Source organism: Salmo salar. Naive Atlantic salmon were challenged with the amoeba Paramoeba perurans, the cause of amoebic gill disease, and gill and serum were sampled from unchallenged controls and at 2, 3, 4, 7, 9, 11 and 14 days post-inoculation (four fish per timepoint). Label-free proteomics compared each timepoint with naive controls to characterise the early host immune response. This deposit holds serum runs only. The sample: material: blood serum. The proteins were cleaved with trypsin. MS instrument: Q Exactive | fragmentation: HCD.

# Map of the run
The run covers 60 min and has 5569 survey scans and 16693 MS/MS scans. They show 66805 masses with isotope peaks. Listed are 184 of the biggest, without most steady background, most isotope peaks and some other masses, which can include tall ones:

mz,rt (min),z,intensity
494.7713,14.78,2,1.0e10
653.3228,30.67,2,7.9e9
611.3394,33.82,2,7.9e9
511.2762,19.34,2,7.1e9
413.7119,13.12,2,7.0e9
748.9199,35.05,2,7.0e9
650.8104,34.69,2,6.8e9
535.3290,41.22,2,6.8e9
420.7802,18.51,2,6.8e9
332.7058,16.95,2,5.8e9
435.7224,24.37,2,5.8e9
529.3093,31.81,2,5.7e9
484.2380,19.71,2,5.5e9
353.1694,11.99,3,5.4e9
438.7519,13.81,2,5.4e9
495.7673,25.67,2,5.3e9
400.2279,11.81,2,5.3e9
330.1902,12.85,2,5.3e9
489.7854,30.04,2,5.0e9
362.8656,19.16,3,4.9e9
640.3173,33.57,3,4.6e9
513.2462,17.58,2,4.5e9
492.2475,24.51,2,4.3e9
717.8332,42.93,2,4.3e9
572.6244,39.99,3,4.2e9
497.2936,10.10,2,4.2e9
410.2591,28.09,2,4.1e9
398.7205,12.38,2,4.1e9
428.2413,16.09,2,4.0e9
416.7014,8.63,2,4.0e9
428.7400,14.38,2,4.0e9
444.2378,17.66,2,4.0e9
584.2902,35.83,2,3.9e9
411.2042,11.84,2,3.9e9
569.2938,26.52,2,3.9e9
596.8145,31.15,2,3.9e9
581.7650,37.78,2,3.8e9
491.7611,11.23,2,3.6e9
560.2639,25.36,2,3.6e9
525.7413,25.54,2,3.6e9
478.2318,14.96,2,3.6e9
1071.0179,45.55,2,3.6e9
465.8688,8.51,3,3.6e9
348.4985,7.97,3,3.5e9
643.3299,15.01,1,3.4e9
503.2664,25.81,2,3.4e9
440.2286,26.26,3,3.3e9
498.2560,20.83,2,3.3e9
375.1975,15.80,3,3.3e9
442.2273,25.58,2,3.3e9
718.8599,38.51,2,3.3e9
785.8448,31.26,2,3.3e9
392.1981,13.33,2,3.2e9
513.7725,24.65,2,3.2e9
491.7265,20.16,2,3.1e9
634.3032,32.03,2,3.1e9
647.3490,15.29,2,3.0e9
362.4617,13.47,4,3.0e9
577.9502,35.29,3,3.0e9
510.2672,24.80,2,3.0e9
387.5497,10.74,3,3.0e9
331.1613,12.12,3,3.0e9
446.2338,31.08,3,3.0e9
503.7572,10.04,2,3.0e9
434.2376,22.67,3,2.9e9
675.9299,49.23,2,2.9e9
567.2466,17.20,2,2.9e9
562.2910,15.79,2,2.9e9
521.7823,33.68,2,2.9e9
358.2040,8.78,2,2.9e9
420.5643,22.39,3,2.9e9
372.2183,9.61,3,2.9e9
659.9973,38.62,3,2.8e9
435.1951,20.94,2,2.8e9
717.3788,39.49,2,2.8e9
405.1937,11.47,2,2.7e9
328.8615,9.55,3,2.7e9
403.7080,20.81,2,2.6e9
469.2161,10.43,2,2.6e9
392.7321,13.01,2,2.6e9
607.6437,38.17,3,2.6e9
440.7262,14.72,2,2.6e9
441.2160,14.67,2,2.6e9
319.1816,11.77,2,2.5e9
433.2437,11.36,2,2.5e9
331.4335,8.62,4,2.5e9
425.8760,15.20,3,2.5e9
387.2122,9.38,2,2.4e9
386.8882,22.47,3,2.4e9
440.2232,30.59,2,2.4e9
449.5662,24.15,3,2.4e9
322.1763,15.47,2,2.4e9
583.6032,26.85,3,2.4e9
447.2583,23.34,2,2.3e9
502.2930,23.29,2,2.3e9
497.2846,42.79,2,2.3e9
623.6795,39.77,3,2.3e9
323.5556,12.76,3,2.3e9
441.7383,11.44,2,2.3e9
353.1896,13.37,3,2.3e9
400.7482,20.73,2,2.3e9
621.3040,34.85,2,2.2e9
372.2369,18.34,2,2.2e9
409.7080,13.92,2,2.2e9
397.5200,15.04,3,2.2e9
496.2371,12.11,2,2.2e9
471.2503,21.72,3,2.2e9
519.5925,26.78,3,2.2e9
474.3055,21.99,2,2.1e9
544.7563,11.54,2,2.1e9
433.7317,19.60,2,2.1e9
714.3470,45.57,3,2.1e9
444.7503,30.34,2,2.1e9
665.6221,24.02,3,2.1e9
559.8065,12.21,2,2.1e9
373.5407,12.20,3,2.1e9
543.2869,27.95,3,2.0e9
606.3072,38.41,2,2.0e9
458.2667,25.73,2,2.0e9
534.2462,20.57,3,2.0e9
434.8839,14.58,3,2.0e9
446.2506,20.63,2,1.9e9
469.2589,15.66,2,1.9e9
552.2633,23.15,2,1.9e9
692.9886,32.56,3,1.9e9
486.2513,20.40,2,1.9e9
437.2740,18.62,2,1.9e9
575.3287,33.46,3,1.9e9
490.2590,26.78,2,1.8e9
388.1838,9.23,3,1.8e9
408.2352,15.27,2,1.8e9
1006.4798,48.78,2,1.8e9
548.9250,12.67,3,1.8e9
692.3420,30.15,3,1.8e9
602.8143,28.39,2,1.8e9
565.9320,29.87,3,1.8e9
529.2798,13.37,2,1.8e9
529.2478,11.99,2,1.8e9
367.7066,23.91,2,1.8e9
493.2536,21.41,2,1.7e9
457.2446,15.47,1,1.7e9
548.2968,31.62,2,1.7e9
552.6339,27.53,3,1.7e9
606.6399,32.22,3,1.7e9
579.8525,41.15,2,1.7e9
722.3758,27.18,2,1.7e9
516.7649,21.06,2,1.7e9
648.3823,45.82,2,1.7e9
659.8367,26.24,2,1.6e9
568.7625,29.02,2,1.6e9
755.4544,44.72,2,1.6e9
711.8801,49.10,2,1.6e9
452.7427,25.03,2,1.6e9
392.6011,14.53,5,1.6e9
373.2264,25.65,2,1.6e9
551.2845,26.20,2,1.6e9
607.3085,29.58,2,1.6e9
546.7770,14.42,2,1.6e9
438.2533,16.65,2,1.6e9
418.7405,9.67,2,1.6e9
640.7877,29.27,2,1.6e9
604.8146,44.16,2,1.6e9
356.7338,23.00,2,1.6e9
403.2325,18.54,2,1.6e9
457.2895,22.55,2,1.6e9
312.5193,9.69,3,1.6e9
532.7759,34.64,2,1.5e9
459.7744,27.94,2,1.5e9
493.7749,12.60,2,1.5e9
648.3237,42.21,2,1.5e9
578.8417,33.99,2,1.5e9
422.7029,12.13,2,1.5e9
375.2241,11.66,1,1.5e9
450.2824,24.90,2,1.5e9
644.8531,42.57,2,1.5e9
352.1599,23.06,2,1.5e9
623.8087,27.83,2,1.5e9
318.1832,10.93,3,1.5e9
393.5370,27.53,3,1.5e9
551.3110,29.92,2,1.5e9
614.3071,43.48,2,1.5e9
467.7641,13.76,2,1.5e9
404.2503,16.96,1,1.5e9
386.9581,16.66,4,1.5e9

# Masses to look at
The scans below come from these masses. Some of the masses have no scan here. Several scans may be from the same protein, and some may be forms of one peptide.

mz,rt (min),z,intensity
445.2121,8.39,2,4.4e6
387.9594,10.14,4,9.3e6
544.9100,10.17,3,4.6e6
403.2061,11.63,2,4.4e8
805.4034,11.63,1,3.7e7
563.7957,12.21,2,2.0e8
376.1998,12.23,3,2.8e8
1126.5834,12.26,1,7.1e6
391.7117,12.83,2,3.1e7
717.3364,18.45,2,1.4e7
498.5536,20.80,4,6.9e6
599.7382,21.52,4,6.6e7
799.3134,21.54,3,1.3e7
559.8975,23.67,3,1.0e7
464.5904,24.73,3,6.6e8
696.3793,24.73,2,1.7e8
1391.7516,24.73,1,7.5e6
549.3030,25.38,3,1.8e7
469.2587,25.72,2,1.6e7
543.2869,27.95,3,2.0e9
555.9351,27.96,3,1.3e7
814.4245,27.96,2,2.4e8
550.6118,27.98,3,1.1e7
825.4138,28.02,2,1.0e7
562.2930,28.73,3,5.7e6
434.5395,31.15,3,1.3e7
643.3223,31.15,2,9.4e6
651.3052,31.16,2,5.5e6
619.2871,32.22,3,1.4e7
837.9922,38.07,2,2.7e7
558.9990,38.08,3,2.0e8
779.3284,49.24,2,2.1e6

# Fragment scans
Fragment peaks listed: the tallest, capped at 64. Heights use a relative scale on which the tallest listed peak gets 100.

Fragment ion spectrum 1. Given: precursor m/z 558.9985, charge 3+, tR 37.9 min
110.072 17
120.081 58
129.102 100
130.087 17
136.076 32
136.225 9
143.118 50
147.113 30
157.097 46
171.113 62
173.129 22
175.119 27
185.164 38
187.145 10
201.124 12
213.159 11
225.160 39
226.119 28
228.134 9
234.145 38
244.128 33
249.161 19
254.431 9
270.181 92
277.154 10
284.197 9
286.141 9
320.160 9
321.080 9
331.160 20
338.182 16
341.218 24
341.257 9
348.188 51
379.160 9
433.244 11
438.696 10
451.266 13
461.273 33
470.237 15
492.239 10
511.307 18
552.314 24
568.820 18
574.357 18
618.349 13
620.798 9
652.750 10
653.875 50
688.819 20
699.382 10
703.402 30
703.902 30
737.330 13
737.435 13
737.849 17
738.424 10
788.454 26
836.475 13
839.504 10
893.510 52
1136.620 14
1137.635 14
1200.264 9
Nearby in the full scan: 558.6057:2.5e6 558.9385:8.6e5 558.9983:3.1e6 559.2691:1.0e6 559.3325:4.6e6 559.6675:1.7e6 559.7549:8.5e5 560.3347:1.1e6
Potential peptides:
1. VGLVAVDKGVYILNSK	0.99
Peak assignments:
* 129.102 = a2
* 130.087 = y1-NH3
* 136.076 = immonium Y
* 143.118 = internal GL-CO
* 147.113 = y1
* 157.097 = b2
* 171.113 = internal GL
* 185.164 = internal LV-CO
* 213.159 = internal LV
* 228.134 = internal LN
* 234.145 = y2
* 244.128 = internal DK
* 249.161 = internal YI-CO
* 270.181 = b3
* 277.154 = internal YI
* 284.197 = internal LVA
* 286.141 = internal AVD
* 320.160 = internal GVY
* 331.160 = y3-NH3
* 341.218 = internal ILN
* 348.188 = y3
* 433.244 = internal GVYI
* 461.273 = y4
* 511.307 = y9(2+)
* 568.820 = y10(2+)
* 574.357 = y5
* 618.349 = y11(2+)
* 653.875 = y12(2+)
* 703.402 = y13(2+)
* 703.902 = y13(2+) M+1
* 788.454 = y15(2+)
* 839.504 = b9
* 893.510 = y8
* 1136.620 = y10

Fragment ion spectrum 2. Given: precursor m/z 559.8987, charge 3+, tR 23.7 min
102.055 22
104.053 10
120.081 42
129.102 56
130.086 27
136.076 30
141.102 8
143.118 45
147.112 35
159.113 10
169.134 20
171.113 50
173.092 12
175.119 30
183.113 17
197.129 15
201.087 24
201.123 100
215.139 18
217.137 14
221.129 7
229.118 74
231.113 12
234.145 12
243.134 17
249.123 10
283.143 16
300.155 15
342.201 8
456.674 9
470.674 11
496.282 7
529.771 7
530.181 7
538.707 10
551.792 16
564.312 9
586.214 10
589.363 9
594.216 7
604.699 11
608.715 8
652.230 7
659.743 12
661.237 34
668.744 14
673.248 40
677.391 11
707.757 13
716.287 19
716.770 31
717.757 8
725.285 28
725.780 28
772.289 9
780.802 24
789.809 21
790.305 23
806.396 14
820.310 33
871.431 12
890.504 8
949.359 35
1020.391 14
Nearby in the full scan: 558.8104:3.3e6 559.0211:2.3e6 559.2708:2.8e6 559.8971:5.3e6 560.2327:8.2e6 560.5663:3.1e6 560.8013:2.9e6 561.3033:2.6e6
Potential peptides:
1. VELMENGEVC(cam)SSASK with a potassium ion in place of a proton (+37.956 Da); the site is not settled	0.40
Peak assignments:
* 102.055 = immonium E
* 104.053 = immonium M
* 129.102 = y1-H2O
* 130.086 = y1-NH3
* 147.112 = y1
* 201.123 = a2
* 229.118 = b2
* 234.145 = y2
* 342.201 = b3
* 538.707 = y10(2+)
* 594.216 = y11-H2O(2+)
* 659.743 = y12-H2O(2+)
* 668.744 = y12(2+)
* 716.287 = y13-H2O(2+)
* 716.770 = y13-NH3(2+)
* 725.285 = y13(2+)
* 725.780 = y13(2+) M+1
* 780.802 = y14-H2O(2+)
* 789.809 = y14(2+)
* 790.305 = y14(2+) M+1

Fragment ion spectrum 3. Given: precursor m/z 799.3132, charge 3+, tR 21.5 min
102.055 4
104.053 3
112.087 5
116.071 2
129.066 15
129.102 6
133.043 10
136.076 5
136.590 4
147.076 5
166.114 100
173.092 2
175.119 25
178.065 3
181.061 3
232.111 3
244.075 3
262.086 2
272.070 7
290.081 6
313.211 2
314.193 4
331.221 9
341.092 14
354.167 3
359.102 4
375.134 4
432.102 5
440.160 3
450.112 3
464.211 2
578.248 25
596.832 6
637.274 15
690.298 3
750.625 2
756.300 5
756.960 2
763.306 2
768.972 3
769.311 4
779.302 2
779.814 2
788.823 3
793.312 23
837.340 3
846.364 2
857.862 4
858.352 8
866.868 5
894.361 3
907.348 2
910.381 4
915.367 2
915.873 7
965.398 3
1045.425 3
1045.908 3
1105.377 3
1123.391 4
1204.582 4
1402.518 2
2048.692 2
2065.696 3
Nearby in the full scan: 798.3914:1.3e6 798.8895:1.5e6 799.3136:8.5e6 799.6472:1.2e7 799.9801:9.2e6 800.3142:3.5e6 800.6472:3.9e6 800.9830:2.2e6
Potential peptides:
1. EC(cam)C(cam)VDGMRDNTMGYTC(cam)DRR	0.90
Peak assignments:
* 102.055 = a1
* 104.053 = immonium M
* 112.087 = immonium R-NH3
* 133.043 = immonium C(cam)
* 136.076 = immonium Y
* 166.114 = y2(2+)
* 175.119 = y1
* 262.086 = a2
* 272.070 = b2-H2O
* 290.081 = b2
* 313.211 = y2-H2O
* 314.193 = y2-NH3
* 331.221 = y2
* 354.167 = y5(2+)
* 375.134 = internal C(cam)VD
* 432.102 = b3-H2O
* 450.112 = b3
* 464.211 = y7(2+)
* 637.274 = y10(2+)
* 690.298 = y5-NH3
* 756.300 = y18(3+)
* 793.312 = p-H2O(3+)
* 857.862 = y14-H2O(2+)
* 858.352 = y14-NH3(2+)
* 866.868 = y14(2+)
* 910.381 = y7-NH3
* 915.873 = y15-NH3(2+)
* 965.398 = y16-NH3(2+)
* 1045.425 = y17-NH3(2+)
* 1105.377 = b9-H2O
* 1123.391 = b9
* 2048.692 = b17-NH3

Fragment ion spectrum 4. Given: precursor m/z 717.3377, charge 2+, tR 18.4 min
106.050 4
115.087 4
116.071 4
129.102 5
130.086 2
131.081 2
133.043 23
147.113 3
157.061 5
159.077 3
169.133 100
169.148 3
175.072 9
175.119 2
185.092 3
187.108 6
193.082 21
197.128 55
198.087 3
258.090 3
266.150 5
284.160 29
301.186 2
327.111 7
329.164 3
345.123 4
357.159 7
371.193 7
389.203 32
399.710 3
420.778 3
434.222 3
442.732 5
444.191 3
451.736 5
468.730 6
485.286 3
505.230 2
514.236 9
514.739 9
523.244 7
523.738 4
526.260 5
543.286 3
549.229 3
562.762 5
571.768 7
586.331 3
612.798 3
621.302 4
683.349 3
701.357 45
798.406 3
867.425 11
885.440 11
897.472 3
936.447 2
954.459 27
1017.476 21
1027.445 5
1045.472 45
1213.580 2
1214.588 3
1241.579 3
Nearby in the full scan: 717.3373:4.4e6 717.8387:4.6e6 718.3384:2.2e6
Potential peptides:
1. GTGIRTDPSC(cam)PVSS	0.99
Peak assignments:
* 106.050 = y1
* 131.081 = a2
* 133.043 = immonium C(cam)
* 159.077 = b2
* 169.133 = internal PV-CO
* 175.072 = y2-H2O
* 185.092 = internal PS
* 187.108 = internal VS
* 193.082 = y2
* 197.128 = internal PV
* 198.087 = b3-H2O
* 258.090 = internal C(cam)P
* 266.150 = internal PVS-H2O
* 284.160 = internal PVS
* 327.111 = internal PSC(cam)-H2O
* 345.123 = internal PSC(cam)
* 357.159 = internal C(cam)PV
* 371.193 = y4-H2O
* 389.203 = y4
* 399.710 = b8(2+)
* 434.222 = b9-H2O(2+)
* 444.191 = internal SC(cam)PV
* 485.286 = b5
* 514.236 = b10-H2O(2+)
* 514.739 = b10-H2O(2+) M+1
* 523.244 = b10(2+)
* 549.229 = y5
* 562.762 = b11-H2O(2+)
* 571.768 = b11(2+)
* 586.331 = b6
* 621.302 = b12(2+)
* 683.349 = b7-H2O
* 701.357 = b7
* 798.406 = b8
* 867.425 = b9-H2O
* 885.440 = b9
* 1017.476 = a10
* 1045.472 = b10
* 1241.579 = b12

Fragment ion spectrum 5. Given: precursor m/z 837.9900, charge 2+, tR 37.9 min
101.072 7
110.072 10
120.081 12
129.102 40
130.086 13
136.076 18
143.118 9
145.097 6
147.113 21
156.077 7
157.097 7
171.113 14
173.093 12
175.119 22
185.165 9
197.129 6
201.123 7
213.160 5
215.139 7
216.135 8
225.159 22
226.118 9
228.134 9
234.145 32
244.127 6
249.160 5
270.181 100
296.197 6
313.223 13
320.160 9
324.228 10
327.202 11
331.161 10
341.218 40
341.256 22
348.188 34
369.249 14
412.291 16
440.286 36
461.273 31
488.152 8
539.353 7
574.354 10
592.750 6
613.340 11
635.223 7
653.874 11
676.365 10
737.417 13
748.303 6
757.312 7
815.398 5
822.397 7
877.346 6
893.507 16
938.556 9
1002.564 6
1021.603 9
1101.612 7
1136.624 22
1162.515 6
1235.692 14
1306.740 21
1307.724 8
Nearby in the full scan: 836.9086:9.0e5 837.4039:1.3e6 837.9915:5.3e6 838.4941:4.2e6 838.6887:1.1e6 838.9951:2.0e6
Same neutral mass as scan 1, in a different charge state and at about the same time. Shared peaks include scan 1's y1, y2, y3, y4, y5, y8, y10 and y12(2+).
Potential peptides:
1. VGLVAVDKGVYILNSK	0.99
Peak assignments:
* 129.102 = a2
* 130.086 = y1-NH3
* 136.076 = immonium Y
* 143.118 = internal GL-CO
* 147.113 = y1
* 157.097 = b2
* 171.113 = internal GL
* 185.165 = internal LV-CO
* 213.160 = internal LV
* 216.135 = y2-H2O
* 228.134 = internal LN
* 234.145 = y2
* 244.127 = internal DK
* 270.181 = b3
* 320.160 = internal GVY
* 331.161 = y3-NH3
* 341.218 = internal ILN
* 341.256 = a4
* 348.188 = y3
* 369.249 = b4
* 412.291 = a5
* 440.286 = b5
* 461.273 = y4
* 539.353 = b6
* 574.354 = y5
* 653.874 = y12(2+)
* 737.417 = y6
* 893.507 = y8
* 938.556 = b10
* 1021.603 = y9
* 1136.624 = y10
* 1235.692 = y11
* 1306.740 = y12

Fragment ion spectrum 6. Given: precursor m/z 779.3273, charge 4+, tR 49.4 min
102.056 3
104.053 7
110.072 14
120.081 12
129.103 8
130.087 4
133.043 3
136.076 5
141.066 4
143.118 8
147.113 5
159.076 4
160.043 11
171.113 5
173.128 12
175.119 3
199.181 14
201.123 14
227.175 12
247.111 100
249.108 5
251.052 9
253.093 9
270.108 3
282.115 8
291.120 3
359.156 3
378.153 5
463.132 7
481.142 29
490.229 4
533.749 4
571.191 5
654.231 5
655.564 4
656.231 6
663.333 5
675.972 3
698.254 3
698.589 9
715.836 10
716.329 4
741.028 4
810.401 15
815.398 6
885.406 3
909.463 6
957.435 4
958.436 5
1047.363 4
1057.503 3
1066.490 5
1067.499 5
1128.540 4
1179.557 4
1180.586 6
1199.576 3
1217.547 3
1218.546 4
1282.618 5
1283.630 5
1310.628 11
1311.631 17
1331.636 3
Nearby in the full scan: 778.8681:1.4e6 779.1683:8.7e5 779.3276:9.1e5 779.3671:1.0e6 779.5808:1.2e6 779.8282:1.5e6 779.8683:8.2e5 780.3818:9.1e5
Potential peptides:
1. HDTGC(cam)TAGGGADNMGVFYDAGLVFETNTAK plus a calcium ion in place of two protons (+37.947 Da), site not determined	0.40
Peak assignments:
* 102.056 = immonium E
* 104.053 = immonium M
* 110.072 = immonium H
* 120.081 = immonium F
* 129.103 = y1-H2O
* 130.087 = y1-NH3
* 133.043 = immonium C(cam)
* 136.076 = immonium Y
* 147.113 = y1
* 201.123 = y2-NH3
* 253.093 = b2
* 571.191 = b5
* 654.231 = b6-H2O
* 663.333 = y6
* 810.401 = y7
* 885.406 = y16(2+)
* 909.463 = y8

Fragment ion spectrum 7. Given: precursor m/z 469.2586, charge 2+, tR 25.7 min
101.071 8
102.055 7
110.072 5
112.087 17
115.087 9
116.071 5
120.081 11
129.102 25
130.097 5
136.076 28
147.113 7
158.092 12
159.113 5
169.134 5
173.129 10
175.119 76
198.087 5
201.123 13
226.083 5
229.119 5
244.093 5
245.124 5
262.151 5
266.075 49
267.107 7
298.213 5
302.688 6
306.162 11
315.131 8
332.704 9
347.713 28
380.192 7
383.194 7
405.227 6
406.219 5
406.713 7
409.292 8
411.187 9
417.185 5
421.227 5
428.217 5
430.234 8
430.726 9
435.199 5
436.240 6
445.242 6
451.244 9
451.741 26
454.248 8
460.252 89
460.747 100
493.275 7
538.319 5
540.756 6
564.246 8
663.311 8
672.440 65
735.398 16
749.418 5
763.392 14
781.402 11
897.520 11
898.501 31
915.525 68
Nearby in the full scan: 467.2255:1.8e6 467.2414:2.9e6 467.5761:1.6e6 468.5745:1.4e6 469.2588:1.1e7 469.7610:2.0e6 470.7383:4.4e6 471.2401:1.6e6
Potential peptides: not identified

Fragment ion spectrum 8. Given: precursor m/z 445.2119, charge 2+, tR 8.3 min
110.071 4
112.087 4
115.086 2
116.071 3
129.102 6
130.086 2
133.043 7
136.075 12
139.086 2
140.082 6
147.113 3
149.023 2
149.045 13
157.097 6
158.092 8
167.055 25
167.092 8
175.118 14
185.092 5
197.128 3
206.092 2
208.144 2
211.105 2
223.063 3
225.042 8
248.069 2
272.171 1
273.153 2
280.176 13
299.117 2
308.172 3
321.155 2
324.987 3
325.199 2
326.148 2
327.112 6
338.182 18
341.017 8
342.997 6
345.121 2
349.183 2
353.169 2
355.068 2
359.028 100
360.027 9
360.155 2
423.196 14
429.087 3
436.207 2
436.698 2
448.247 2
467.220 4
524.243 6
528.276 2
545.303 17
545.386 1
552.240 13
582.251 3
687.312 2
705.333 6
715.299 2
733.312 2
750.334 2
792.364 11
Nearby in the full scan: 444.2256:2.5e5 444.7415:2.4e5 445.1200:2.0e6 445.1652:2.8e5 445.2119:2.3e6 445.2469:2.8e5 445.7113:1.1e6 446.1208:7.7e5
Potential peptides:
1. PSC(cam)PVSSR	0.99
Peak assignments:
* 112.087 = immonium R-NH3
* 133.043 = immonium C(cam)
* 157.097 = a2
* 158.092 = y1-NH3
* 175.118 = y1
* 185.092 = b2
* 273.153 = y5(2+)
* 327.112 = b3-H2O
* 345.121 = b3
* 349.183 = y3
* 353.169 = y6(2+)
* 436.207 = p-H2O(2+)
* 436.698 = p-NH3(2+)
* 448.247 = y4
* 528.276 = y5-NH3
* 545.303 = y5
* 687.312 = a7
* 705.333 = y6
* 715.299 = b7
* 792.364 = y7

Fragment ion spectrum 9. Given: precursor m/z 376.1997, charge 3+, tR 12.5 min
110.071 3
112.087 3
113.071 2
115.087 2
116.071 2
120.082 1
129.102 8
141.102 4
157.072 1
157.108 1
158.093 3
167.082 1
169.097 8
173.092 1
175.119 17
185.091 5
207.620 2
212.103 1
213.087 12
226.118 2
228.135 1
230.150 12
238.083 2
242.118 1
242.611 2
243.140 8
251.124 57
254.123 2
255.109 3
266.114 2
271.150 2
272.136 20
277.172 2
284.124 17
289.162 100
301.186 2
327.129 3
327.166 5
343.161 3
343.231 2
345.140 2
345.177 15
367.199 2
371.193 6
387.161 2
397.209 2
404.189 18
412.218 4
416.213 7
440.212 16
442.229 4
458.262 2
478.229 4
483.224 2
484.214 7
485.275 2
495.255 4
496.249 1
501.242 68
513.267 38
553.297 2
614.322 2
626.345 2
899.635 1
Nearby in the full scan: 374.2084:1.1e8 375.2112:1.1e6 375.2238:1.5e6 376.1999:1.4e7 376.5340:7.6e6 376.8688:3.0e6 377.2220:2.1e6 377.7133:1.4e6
Potential peptides:
1. TKDPAIPDNR	0.99
Peak assignments:
* 112.087 = immonium R-NH3
* 141.102 = internal PA-CO
* 157.108 = y1-H2O
* 158.093 = y1-NH3
* 169.097 = internal PA
* 173.092 = b3(2+)
* 175.119 = y1
* 185.091 = internal DP-CO
* 213.087 = internal DP
* 230.150 = b2
* 242.118 = y4-H2O(2+)
* 242.611 = y4-NH3(2+)
* 251.124 = y4(2+)
* 271.150 = y2-H2O
* 272.136 = y2-NH3
* 284.124 = internal DPA
* 289.162 = y2
* 327.129 = internal PDN
* 327.166 = b3-H2O
* 345.177 = b3
* 387.161 = y3-NH3
* 397.209 = internal DPAI
* 404.189 = y3
* 412.218 = internal KDPA
* 440.212 = internal IPDN
* 442.229 = b4
* 484.214 = y4-NH3
* 485.275 = a5
* 495.255 = b5-H2O
* 501.242 = y4
* 513.267 = b5
* 614.322 = y5
* 626.345 = b6

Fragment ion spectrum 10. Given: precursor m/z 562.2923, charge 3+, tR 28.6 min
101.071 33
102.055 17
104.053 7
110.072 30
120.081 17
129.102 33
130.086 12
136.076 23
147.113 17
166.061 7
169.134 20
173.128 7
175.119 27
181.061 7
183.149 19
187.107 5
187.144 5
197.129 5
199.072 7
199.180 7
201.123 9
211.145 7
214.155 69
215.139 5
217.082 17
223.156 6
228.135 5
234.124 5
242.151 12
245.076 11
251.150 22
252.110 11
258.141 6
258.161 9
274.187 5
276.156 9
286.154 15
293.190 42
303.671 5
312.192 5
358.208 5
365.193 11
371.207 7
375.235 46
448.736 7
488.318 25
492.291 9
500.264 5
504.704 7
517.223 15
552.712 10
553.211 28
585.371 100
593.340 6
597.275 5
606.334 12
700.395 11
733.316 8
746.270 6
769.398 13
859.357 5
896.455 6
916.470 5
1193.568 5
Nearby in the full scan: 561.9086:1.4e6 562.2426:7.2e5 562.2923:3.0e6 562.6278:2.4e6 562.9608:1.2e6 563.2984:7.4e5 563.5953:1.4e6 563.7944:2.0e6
Potential peptides:
1. (cam)-AILHNYSEDPITVR	0.70
2. AILH(cam)NYSEDPITVR	0.05
Peak assignments under the best match:
* 101.071 = a1
* 102.055 = immonium E
* 110.072 = immonium H
* 136.076 = immonium Y
* 173.128 = internal TV-CO
* 175.119 = y1
* 183.149 = internal PI-CO
* 187.144 = internal IT-CO
* 197.129 = internal IT-H2O
* 199.072 = internal SE-H2O
* 201.123 = internal TV
* 211.145 = internal PI
* 214.155 = a2
* 215.139 = internal IT
* 217.082 = internal SE
* 223.156 = internal LH-CO
* 242.151 = b2
* 245.076 = internal ED
* 251.150 = internal LH
* 252.110 = internal HN
* 274.187 = y2
* 293.190 = y5(2+)
* 303.671 = b5(2+)
* 312.192 = internal PIT
* 358.208 = y3-NH3
* 365.193 = internal LHN
* 375.235 = y3
* 488.318 = y4
* 492.291 = b4
* 585.371 = y5
* 606.334 = b5
* 700.395 = y6
* 769.398 = b6
* 916.470 = y8
* 1193.568 = y10

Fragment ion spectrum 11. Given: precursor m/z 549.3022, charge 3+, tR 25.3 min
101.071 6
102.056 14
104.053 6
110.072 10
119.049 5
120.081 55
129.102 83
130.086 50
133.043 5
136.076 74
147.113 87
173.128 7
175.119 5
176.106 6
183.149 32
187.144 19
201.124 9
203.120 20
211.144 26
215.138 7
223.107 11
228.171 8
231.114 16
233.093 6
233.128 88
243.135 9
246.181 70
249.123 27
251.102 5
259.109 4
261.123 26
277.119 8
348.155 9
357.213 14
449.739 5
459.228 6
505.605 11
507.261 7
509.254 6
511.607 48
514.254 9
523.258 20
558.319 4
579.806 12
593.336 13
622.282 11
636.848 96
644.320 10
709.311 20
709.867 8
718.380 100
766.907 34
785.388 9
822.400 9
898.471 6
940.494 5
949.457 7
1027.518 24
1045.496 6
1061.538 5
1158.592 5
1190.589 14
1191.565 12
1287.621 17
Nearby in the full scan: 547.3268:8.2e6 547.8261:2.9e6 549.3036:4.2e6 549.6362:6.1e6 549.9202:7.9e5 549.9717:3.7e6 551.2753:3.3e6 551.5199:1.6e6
Potential peptides:
1. LPYSAVRNEQLEVK	0.99
Peak assignments:
* 101.071 = immonium Q
* 102.056 = immonium E
* 129.102 = y1-H2O
* 130.086 = y1-NH3
* 136.076 = immonium Y
* 147.113 = y1
* 183.149 = a2
* 211.144 = b2
* 215.138 = internal LE-CO
* 223.107 = internal YS-CO
* 228.171 = y2-H2O
* 233.093 = internal YS-H2O
* 233.128 = internal PY-CO
* 243.135 = internal LE
* 246.181 = y2
* 251.102 = internal YS
* 261.123 = internal PY
* 348.155 = internal PYS
* 357.213 = y3-H2O
* 507.261 = b9-NH3(2+)
* 511.607 = y13(3+)
* 593.336 = y10(2+)
* 636.848 = y11(2+)
* 709.867 = y12-NH3(2+)
* 718.380 = y12(2+)
* 766.907 = y13(2+)
* 1158.592 = b10

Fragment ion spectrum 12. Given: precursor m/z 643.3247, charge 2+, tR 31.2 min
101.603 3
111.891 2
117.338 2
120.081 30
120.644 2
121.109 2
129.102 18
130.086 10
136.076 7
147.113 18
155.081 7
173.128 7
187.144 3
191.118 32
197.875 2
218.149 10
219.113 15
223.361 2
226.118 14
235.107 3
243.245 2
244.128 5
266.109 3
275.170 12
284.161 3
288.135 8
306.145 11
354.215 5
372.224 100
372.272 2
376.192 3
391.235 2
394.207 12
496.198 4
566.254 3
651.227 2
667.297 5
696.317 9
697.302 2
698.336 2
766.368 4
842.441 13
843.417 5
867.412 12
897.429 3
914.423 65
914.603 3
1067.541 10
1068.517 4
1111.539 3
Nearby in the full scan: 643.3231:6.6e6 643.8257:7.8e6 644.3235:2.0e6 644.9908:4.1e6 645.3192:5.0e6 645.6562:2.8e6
Potential peptides:
1. AFSLTVTGDPGAK plus a sodium ion in place of a proton (+21.982 Da), site not determined	0.90
Peak assignments:
* 120.081 = immonium F
* 129.102 = y1-H2O
* 130.086 = y1-NH3
* 147.113 = y1
* 155.081 = internal PG
* 191.118 = a2
* 218.149 = y2
* 219.113 = b2
* 226.118 = internal PGA
* 235.107 = internal FS
* 275.170 = y3
* 288.135 = b3-H2O
* 306.145 = b3
* 354.215 = y4-H2O
* 372.224 = y4
* 566.254 = y6
* 667.297 = y7
* 766.368 = y8
* 867.412 = y9
* 914.423 = b9
* 1067.541 = y11

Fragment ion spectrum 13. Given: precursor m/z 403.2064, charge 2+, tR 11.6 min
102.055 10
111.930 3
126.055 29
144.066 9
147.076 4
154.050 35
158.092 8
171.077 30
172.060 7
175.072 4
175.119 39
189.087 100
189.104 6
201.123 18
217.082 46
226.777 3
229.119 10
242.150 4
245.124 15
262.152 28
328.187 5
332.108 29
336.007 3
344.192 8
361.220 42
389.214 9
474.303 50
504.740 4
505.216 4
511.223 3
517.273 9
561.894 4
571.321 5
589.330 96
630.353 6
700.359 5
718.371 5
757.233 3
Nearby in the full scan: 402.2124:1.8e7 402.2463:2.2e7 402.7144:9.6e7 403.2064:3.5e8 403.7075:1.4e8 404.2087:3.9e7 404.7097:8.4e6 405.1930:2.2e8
Potential peptides:
1. SEDIVSR	0.99
Peak assignments:
* 102.055 = immonium E
* 158.092 = y1-NH3
* 175.119 = y1
* 189.087 = a2
* 201.123 = internal DI-CO
* 217.082 = b2
* 229.119 = internal DI
* 245.124 = y2-NH3
* 262.152 = y2
* 328.187 = internal DIV
* 332.108 = b3
* 344.192 = y3-NH3
* 361.220 = y3
* 474.303 = y4
* 571.321 = y5-H2O
* 589.330 = y5
* 700.359 = y6-H2O
* 718.371 = y6

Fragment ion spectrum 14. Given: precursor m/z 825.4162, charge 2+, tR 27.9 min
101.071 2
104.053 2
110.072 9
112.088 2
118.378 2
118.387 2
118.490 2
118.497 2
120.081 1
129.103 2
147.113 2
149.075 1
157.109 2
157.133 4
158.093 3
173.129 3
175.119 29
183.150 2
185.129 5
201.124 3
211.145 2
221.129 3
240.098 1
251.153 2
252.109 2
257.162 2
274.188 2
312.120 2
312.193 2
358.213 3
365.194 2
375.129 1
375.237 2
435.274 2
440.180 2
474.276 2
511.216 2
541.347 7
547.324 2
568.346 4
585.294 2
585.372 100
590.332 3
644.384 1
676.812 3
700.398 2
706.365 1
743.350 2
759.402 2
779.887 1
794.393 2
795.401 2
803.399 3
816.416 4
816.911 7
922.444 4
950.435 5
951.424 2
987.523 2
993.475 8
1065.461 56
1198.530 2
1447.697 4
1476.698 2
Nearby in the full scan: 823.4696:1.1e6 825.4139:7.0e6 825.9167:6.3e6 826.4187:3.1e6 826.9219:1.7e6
Potential peptides:
1. AILHNYSEDPITVR with a sodium ion in place of a proton (+21.982 Da) (unlocalised)	0.90
Peak assignments:
* 110.072 = immonium H
* 112.088 = immonium R-NH3
* 157.109 = y1-H2O
* 157.133 = a2
* 158.093 = y1-NH3
* 173.129 = internal TV-CO
* 175.119 = y1
* 183.150 = internal PI-CO
* 185.129 = b2
* 201.124 = internal TV
* 211.145 = internal PI
* 252.109 = internal HN
* 257.162 = y2-NH3
* 274.188 = y2
* 312.193 = internal PIT
* 358.213 = y3-NH3
* 365.194 = internal LHN
* 375.237 = y3
* 435.274 = b4
* 568.346 = y5-NH3
* 585.372 = y5
* 676.812 = y11(2+)
* 700.398 = y6
* 816.416 = p-H2O(2+)
* 816.911 = p-NH3(2+)
* 922.444 = a8
* 950.435 = b8
* 1065.461 = b9
* 1198.530 = y10-NH3
* 1447.697 = y12-H2O

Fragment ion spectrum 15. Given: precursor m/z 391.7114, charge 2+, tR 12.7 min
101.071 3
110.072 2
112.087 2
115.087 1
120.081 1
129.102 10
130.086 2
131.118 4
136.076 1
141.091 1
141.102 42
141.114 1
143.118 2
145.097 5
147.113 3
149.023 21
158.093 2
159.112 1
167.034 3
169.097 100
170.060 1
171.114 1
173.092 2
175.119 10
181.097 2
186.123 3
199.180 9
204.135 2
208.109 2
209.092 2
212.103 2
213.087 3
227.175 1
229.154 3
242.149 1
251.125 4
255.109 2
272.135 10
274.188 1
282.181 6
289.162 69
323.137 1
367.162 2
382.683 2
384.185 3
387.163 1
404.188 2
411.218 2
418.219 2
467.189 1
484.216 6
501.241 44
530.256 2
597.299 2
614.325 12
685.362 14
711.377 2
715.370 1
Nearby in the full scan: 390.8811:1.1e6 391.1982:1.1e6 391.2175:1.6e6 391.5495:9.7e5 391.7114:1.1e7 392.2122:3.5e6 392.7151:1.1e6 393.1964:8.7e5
Compared with scan 9, this peptide measures about 344.17 Da lighter. The peaks in common include that scan's y1, y2, y3, y4, y4(2+) and y5. Shifted by that mass: scan 9's b5 to 169.097 (b2 here), b6 to 282.181 (b3 here).
Potential peptides:
1. PAIPDNR	0.99
Peak assignments:
* 112.087 = immonium R-NH3
* 141.102 = a2
* 158.093 = y1-NH3
* 169.097 = b2
* 175.119 = y1
* 213.087 = internal PD
* 251.125 = y4(2+)
* 272.135 = y2-NH3
* 282.181 = b3
* 289.162 = y2
* 387.163 = y3-NH3
* 404.188 = y3
* 484.216 = y4-NH3
* 501.241 = y4
* 597.299 = y5-NH3
* 614.325 = y5
* 685.362 = y6

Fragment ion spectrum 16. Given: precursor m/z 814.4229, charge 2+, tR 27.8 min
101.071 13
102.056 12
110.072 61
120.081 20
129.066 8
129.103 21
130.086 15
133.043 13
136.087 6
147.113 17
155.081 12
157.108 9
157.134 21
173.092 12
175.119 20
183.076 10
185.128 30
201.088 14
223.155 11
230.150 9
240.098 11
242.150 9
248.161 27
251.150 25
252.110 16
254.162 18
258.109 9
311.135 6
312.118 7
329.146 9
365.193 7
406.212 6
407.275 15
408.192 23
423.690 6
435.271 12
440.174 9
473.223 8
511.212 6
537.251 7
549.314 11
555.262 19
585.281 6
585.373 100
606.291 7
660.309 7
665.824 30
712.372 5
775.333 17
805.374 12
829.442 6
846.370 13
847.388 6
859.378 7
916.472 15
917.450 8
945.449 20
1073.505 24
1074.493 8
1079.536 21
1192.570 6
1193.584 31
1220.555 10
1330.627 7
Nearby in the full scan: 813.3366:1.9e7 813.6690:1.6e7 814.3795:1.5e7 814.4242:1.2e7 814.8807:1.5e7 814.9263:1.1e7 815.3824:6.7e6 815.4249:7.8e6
Against scan 14, this peptide measures about 21.99 Da lighter. The peaks in common include that scan's b2, b4, y1 and y5. Moved by the same mass, divided by the ion's charge: scan 14's y11(2+) to 665.824.
Potential peptides:
1. AILHNYSEDPITVR	0.99
Peak assignments:
* 102.056 = immonium E
* 110.072 = immonium H
* 157.108 = y1-H2O
* 157.134 = a2
* 175.119 = y1
* 185.128 = b2
* 365.193 = internal LHN
* 407.275 = a4
* 435.271 = b4
* 549.314 = b5
* 585.373 = y5
* 665.824 = y11(2+)
* 712.372 = b6
* 829.442 = y7
* 916.472 = y8
* 1079.536 = y9
* 1193.584 = y10
* 1330.627 = y11
Likely also present: RPGSFDDAVQFC(cam)TK [z=2] - y1 147.113, y2 248.161, b2 254.162, y3 408.192, y4 555.262, b6 660.309, b7 775.333, b8 846.370, b9 945.449, b10 1073.505

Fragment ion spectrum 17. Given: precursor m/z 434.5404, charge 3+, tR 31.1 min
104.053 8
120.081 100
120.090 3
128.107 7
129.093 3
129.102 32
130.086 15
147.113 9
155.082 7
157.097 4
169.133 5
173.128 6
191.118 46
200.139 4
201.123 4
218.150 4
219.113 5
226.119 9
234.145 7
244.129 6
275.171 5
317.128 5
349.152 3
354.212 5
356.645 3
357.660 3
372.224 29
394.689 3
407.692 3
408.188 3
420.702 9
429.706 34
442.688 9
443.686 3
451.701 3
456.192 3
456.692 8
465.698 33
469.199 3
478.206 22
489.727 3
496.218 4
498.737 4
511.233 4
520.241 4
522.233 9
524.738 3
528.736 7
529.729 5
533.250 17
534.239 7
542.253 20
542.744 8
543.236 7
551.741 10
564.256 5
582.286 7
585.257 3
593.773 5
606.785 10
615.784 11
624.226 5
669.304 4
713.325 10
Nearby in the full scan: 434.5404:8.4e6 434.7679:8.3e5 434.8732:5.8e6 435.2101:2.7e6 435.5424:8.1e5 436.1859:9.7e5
Relative to scan 12, this peptide measures about 15.96 Da heavier. The peaks in common include that scan's b2, y1, y2, y3 and y4.
Potential peptides:
1. AFSLTVTGDPGAK + a calcium ion in place of two protons (+37.947 Da) (site open)	0.90
Peak assignments:
* 120.081 = immonium F
* 129.102 = y1-H2O
* 130.086 = y1-NH3
* 147.113 = y1
* 155.082 = internal PG
* 191.118 = a2
* 200.139 = y2-H2O
* 201.123 = y2-NH3
* 218.150 = y2
* 219.113 = b2
* 226.119 = internal PGA
* 275.171 = y3
* 354.212 = y4-H2O
* 372.224 = y4
* 489.727 = y10-H2O(2+)
* 498.737 = y10(2+)
* 533.250 = y11-H2O(2+)
* 542.253 = y11(2+)
* 606.785 = y12-H2O(2+)
* 615.784 = y12(2+)

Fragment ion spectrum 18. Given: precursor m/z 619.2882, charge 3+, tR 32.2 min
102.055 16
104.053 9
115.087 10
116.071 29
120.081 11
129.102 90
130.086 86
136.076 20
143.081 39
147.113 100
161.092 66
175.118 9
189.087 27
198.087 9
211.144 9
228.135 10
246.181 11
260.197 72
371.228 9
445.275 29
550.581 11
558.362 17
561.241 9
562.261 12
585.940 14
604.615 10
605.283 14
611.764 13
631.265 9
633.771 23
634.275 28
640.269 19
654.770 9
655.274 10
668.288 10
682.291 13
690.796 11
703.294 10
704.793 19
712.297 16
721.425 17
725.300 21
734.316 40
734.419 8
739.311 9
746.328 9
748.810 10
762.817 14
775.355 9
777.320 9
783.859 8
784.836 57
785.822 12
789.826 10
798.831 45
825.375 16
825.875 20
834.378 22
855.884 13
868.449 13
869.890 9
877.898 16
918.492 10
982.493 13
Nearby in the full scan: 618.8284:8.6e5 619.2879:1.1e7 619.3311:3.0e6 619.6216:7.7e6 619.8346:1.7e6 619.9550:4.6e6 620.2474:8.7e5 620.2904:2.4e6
Potential peptides:
1. TSTGNFLHVGVDSNELK, carrying a calcium ion in place of two protons (+37.947 Da) at an undetermined site	0.40
Peak assignments:
* 102.055 = immonium E
* 120.081 = immonium F
* 129.102 = y1-H2O
* 130.086 = y1-NH3
* 147.113 = y1
* 161.092 = a2
* 189.087 = b2
* 260.197 = y2
* 371.228 = y3-H2O
* 633.771 = b12(2+)
* 634.275 = b12(2+) M+1
* 668.288 = b13-H2O(2+)
* 725.300 = b14-H2O(2+)
* 734.316 = b14(2+)
* 775.355 = y14-NH3(2+)
* 783.859 = y14(2+)
* 789.826 = b15-H2O(2+)
* 798.831 = b15(2+)
* 825.375 = y15-H2O(2+)
* 825.875 = y15-NH3(2+)
* 834.378 = y15(2+)
* 877.898 = y16(2+)

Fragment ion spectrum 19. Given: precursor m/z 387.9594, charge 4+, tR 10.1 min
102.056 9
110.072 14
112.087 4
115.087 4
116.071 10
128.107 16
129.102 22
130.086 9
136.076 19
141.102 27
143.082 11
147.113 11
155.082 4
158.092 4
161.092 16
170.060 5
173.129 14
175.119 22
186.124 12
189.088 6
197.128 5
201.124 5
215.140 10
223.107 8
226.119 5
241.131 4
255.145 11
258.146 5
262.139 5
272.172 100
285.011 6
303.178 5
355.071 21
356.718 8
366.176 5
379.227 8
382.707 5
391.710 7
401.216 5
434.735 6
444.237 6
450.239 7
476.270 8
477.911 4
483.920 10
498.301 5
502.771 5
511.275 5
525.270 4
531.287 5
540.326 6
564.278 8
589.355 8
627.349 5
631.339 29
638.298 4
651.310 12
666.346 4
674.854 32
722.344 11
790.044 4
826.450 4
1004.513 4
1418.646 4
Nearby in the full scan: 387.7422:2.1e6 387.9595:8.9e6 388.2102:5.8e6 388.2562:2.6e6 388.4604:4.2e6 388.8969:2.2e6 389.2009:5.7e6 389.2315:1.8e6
Potential peptides:
1. VTSTRPK(cam)ASYEPR	0.70
Peak assignments:
* 102.056 = immonium E
* 112.087 = immonium R-NH3
* 136.076 = immonium Y
* 158.092 = y1-NH3
* 161.092 = internal TS-CO
* 173.129 = a2
* 175.119 = y1
* 189.088 = internal TS
* 201.124 = b2
* 255.145 = y2-NH3
* 272.172 = y2
* 401.216 = y3
* 450.239 = y11(3+)
* 483.920 = y12(3+)
* 540.326 = internal TRPK(cam)
* 564.278 = y4
* 631.339 = y10(2+)
* 651.310 = y5
* 666.346 = y11-NH3(2+)
* 674.854 = y11(2+)
* 722.344 = y6
* 1004.513 = y8

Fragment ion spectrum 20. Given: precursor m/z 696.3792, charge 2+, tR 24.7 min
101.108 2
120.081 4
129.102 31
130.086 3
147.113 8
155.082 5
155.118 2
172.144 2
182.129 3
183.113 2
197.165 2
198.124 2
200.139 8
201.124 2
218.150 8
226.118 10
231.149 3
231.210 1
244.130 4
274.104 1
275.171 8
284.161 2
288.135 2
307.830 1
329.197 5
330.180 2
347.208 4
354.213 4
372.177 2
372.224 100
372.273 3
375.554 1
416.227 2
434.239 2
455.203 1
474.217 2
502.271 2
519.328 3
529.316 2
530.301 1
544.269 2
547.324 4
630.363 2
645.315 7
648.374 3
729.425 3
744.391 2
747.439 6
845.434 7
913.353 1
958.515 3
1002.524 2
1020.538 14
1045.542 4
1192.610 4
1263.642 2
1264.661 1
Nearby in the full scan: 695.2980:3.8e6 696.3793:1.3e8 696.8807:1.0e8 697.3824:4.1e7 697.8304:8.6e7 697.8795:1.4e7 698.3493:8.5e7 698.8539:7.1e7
Relative to scan 17, this peptide measures about 90.14 Da heavier. Shared peaks include that scan's y1, y2, y3 and y4.
Potential peptides:
1. KAFSLTVTGDPGAK	0.99
Peak assignments:
* 101.108 = a1
* 120.081 = immonium F
* 129.102 = y1-H2O
* 130.086 = y1-NH3
* 147.113 = y1
* 155.082 = internal PG
* 172.144 = a2
* 182.129 = b2-H2O
* 183.113 = b2-NH3
* 200.139 = b2
* 201.124 = y2-NH3
* 218.150 = y2
* 226.118 = internal PGA
* 274.104 = internal TGD
* 275.171 = y3
* 329.197 = b3-H2O
* 330.180 = b3-NH3
* 347.208 = b3
* 354.213 = y4-H2O
* 372.224 = y4
* 416.227 = b4-H2O
* 434.239 = b4
* 519.328 = a5
* 529.316 = b5-H2O
* 530.301 = b5-NH3
* 544.269 = y6
* 547.324 = b5
* 630.363 = b6-H2O
* 645.315 = y7
* 648.374 = b6
* 729.425 = b7-H2O
* 744.391 = y8
* 747.439 = b7
* 845.434 = y9
* 958.515 = y10
* 1002.524 = b10-H2O
* 1020.538 = b10
* 1045.542 = y11
* 1192.610 = y12
* 1263.642 = y13

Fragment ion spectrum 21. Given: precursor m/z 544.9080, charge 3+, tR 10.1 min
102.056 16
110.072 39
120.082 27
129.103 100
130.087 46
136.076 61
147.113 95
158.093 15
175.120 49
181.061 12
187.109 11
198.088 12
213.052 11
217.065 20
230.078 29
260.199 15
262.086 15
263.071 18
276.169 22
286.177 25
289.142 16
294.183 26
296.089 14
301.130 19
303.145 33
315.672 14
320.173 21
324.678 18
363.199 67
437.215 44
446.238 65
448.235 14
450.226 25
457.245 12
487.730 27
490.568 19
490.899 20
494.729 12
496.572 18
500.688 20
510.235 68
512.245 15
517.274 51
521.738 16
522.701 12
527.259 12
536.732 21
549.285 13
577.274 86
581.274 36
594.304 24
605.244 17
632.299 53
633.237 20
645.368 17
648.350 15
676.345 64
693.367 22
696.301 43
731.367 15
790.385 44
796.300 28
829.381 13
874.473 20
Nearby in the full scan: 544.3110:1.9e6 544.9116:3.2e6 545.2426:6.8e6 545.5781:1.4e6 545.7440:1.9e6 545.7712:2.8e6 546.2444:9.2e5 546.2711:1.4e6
Potential peptides:
1. YRQEVNM(ox)DAM(ox)STR	0.99
Peak assignments:
* 102.056 = immonium E
* 136.076 = immonium Y
* 158.093 = y1-NH3
* 175.120 = y1
* 276.169 = y2
* 289.142 = b4(2+)
* 303.145 = b2-NH3
* 320.173 = b2
* 363.199 = y3
* 446.238 = y4-CH4SO
* 448.235 = b3
* 510.235 = y4
* 517.274 = y5-CH4SO
* 577.274 = b4
* 581.274 = y5
* 632.299 = y6-CH4SO
* 648.350 = a5
* 676.345 = b5
* 696.301 = y6
* 790.385 = b6

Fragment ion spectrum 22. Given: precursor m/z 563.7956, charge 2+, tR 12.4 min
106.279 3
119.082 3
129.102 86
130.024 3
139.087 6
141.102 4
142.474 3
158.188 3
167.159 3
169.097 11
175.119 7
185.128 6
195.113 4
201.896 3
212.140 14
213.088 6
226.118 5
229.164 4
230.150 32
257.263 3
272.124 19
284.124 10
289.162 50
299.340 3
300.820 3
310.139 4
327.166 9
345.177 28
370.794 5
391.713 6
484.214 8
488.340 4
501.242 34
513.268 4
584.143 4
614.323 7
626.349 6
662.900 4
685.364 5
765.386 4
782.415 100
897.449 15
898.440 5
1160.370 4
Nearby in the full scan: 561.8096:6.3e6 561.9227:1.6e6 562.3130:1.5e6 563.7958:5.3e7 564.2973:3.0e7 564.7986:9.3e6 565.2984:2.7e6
The same neutral mass as scan 9, at another charge and at about the same time. The peaks in common include scan 9's b2, b3, b5, b6, y1, y2, y4 and y5.
Potential peptides:
1. TKDPAIPDNR	0.99
Peak assignments:
* 141.102 = internal PA-CO
* 169.097 = internal PA
* 175.119 = y1
* 185.128 = internal AI
* 212.140 = b2-H2O
* 213.088 = internal DP
* 230.150 = b2
* 284.124 = internal DPA
* 289.162 = y2
* 327.166 = b3-H2O
* 345.177 = b3
* 391.713 = y7(2+)
* 484.214 = y4-NH3
* 501.242 = y4
* 513.268 = b5
* 614.323 = y5
* 626.349 = b6
* 685.364 = y6
* 765.386 = y7-NH3
* 782.415 = y7
* 897.449 = y8

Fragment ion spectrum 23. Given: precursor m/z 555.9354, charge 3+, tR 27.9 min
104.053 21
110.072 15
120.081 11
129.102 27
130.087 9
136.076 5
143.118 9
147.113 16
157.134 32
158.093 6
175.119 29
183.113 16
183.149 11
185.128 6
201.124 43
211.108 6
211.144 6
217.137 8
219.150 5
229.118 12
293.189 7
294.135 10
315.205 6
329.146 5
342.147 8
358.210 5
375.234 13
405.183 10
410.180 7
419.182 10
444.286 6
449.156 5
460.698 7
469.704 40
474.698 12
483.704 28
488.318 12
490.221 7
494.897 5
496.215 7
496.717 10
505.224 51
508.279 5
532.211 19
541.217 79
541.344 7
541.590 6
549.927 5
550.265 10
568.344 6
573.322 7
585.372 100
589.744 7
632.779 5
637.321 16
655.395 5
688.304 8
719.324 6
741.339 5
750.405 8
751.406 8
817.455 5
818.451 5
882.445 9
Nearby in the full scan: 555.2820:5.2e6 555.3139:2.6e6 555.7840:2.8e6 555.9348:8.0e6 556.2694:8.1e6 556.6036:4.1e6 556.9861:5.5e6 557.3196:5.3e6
Potential peptides: not identified

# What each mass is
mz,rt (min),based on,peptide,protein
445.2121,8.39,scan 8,PSC(cam)PVSSR,Complement C3 (A0A1S3QRL5)
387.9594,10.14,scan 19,VTSTRPK(cam)ASYEPR (uncertain),"Complement C3 (A0A1S3QRL5), if the peptide is right"
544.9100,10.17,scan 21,YRQEVNM(ox)DAM(ox)STR,Complement C3 (A0A1S3QRL5)
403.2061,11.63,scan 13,SEDIVSR,Complement C3 (A0A1S3QRL5)
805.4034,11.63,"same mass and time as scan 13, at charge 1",SEDIVSR,Complement C3 (A0A1S3QRL5)
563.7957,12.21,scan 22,TKDPAIPDNR,Complement C3 (A0A1S3QRL5)
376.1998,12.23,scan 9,TKDPAIPDNR,Complement C3 (A0A1S3QRL5)
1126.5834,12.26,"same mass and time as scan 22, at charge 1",TKDPAIPDNR,Complement C3 (A0A1S3QRL5)
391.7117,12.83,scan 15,PAIPDNR,Complement C3 (A0A1S3QRL5)
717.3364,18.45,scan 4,GTGIRTDPSC(cam)PVSS,Complement C3 (A0A1S3QRL5)
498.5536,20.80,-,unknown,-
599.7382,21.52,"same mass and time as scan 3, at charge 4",EC(cam)C(cam)VDGMRDNTMGYTC(cam)DRR,Complement C3 (A0A1S3QRL5)
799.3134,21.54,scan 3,EC(cam)C(cam)VDGMRDNTMGYTC(cam)DRR,Complement C3 (A0A1S3QRL5)
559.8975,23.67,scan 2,VELMENGEVC(cam)SSASK with a potassium ion in place of a proton (+37.956 Da); the site is not settled (only a guess),"Complement C3 (A0A1S3QRL5), if the peptide is right"
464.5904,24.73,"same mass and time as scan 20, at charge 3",KAFSLTVTGDPGAK,Complement C3 (A0A1S3QRL5)
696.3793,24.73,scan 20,KAFSLTVTGDPGAK,Complement C3 (A0A1S3QRL5)
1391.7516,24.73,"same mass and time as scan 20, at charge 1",KAFSLTVTGDPGAK,Complement C3 (A0A1S3QRL5)
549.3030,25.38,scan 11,LPYSAVRNEQLEVK,Complement C3 (A0A1S3QRL5)
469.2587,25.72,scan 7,unknown,-
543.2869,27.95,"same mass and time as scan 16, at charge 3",AILHNYSEDPITVR,Complement C3 (A0A1S3QRL5)
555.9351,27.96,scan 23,unknown,-
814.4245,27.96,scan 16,AILHNYSEDPITVR,Complement C3 (A0A1S3QRL5)
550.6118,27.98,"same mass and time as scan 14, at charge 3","AILHNYSEDPITVR, carrying a sodium ion in place of a proton (+21.982 Da) at an undetermined site",Complement C3 (A0A1S3QRL5)
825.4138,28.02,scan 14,AILHNYSEDPITVR with a sodium ion in place of a proton (+21.982 Da); the site is not settled,Complement C3 (A0A1S3QRL5)
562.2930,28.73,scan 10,(cam)-AILHNYSEDPITVR (uncertain),"Complement C3 (A0A1S3QRL5), if the peptide is right"
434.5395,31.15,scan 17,"AFSLTVTGDPGAK and a calcium ion in place of two protons (+37.947 Da), position not fixed by the fragments",Complement C3 (A0A1S3QRL5)
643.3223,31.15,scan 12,"AFSLTVTGDPGAK, carrying a sodium ion in place of a proton (+21.982 Da) at an undetermined site",Complement C3 (A0A1S3QRL5)
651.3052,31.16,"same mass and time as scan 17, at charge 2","AFSLTVTGDPGAK and a calcium ion in place of two protons (+37.947 Da), position not fixed by the fragments",Complement C3 (A0A1S3QRL5)
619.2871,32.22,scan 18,TSTGNFLHVGVDSNELK with a calcium ion in place of two protons (+37.947 Da); the site is not settled (only a guess),"Complement C3 (A0A1S3QRL5), if the peptide is right"
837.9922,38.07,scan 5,VGLVAVDKGVYILNSK,Complement C3 (A0A1S3QRL5)
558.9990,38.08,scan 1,VGLVAVDKGVYILNSK,Complement C3 (A0A1S3QRL5)
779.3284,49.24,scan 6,"HDTGC(cam)TAGGGADNMGVFYDAGLVFETNTAK and a calcium ion in place of two protons (+37.947 Da), position not fixed by the fragments (only a guess)","Complement C3 (A0A1S3QRL5), if the peptide is right"

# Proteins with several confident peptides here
- Scans 1, 3, 4, 5, 8, 9, 11, 12, 13, 14, 15, 16, 17, 20, 21 and 22: 12 peptides of Complement C3 (LOC106595495, A0A1S3QRL5). These scans cover residues 438-447, 580-609, 654-668, 692-710, 759-765, 840-867 and 886-898 of its 1664 residues. Scans 2, 6, 10, 18 and 19 may belong here too.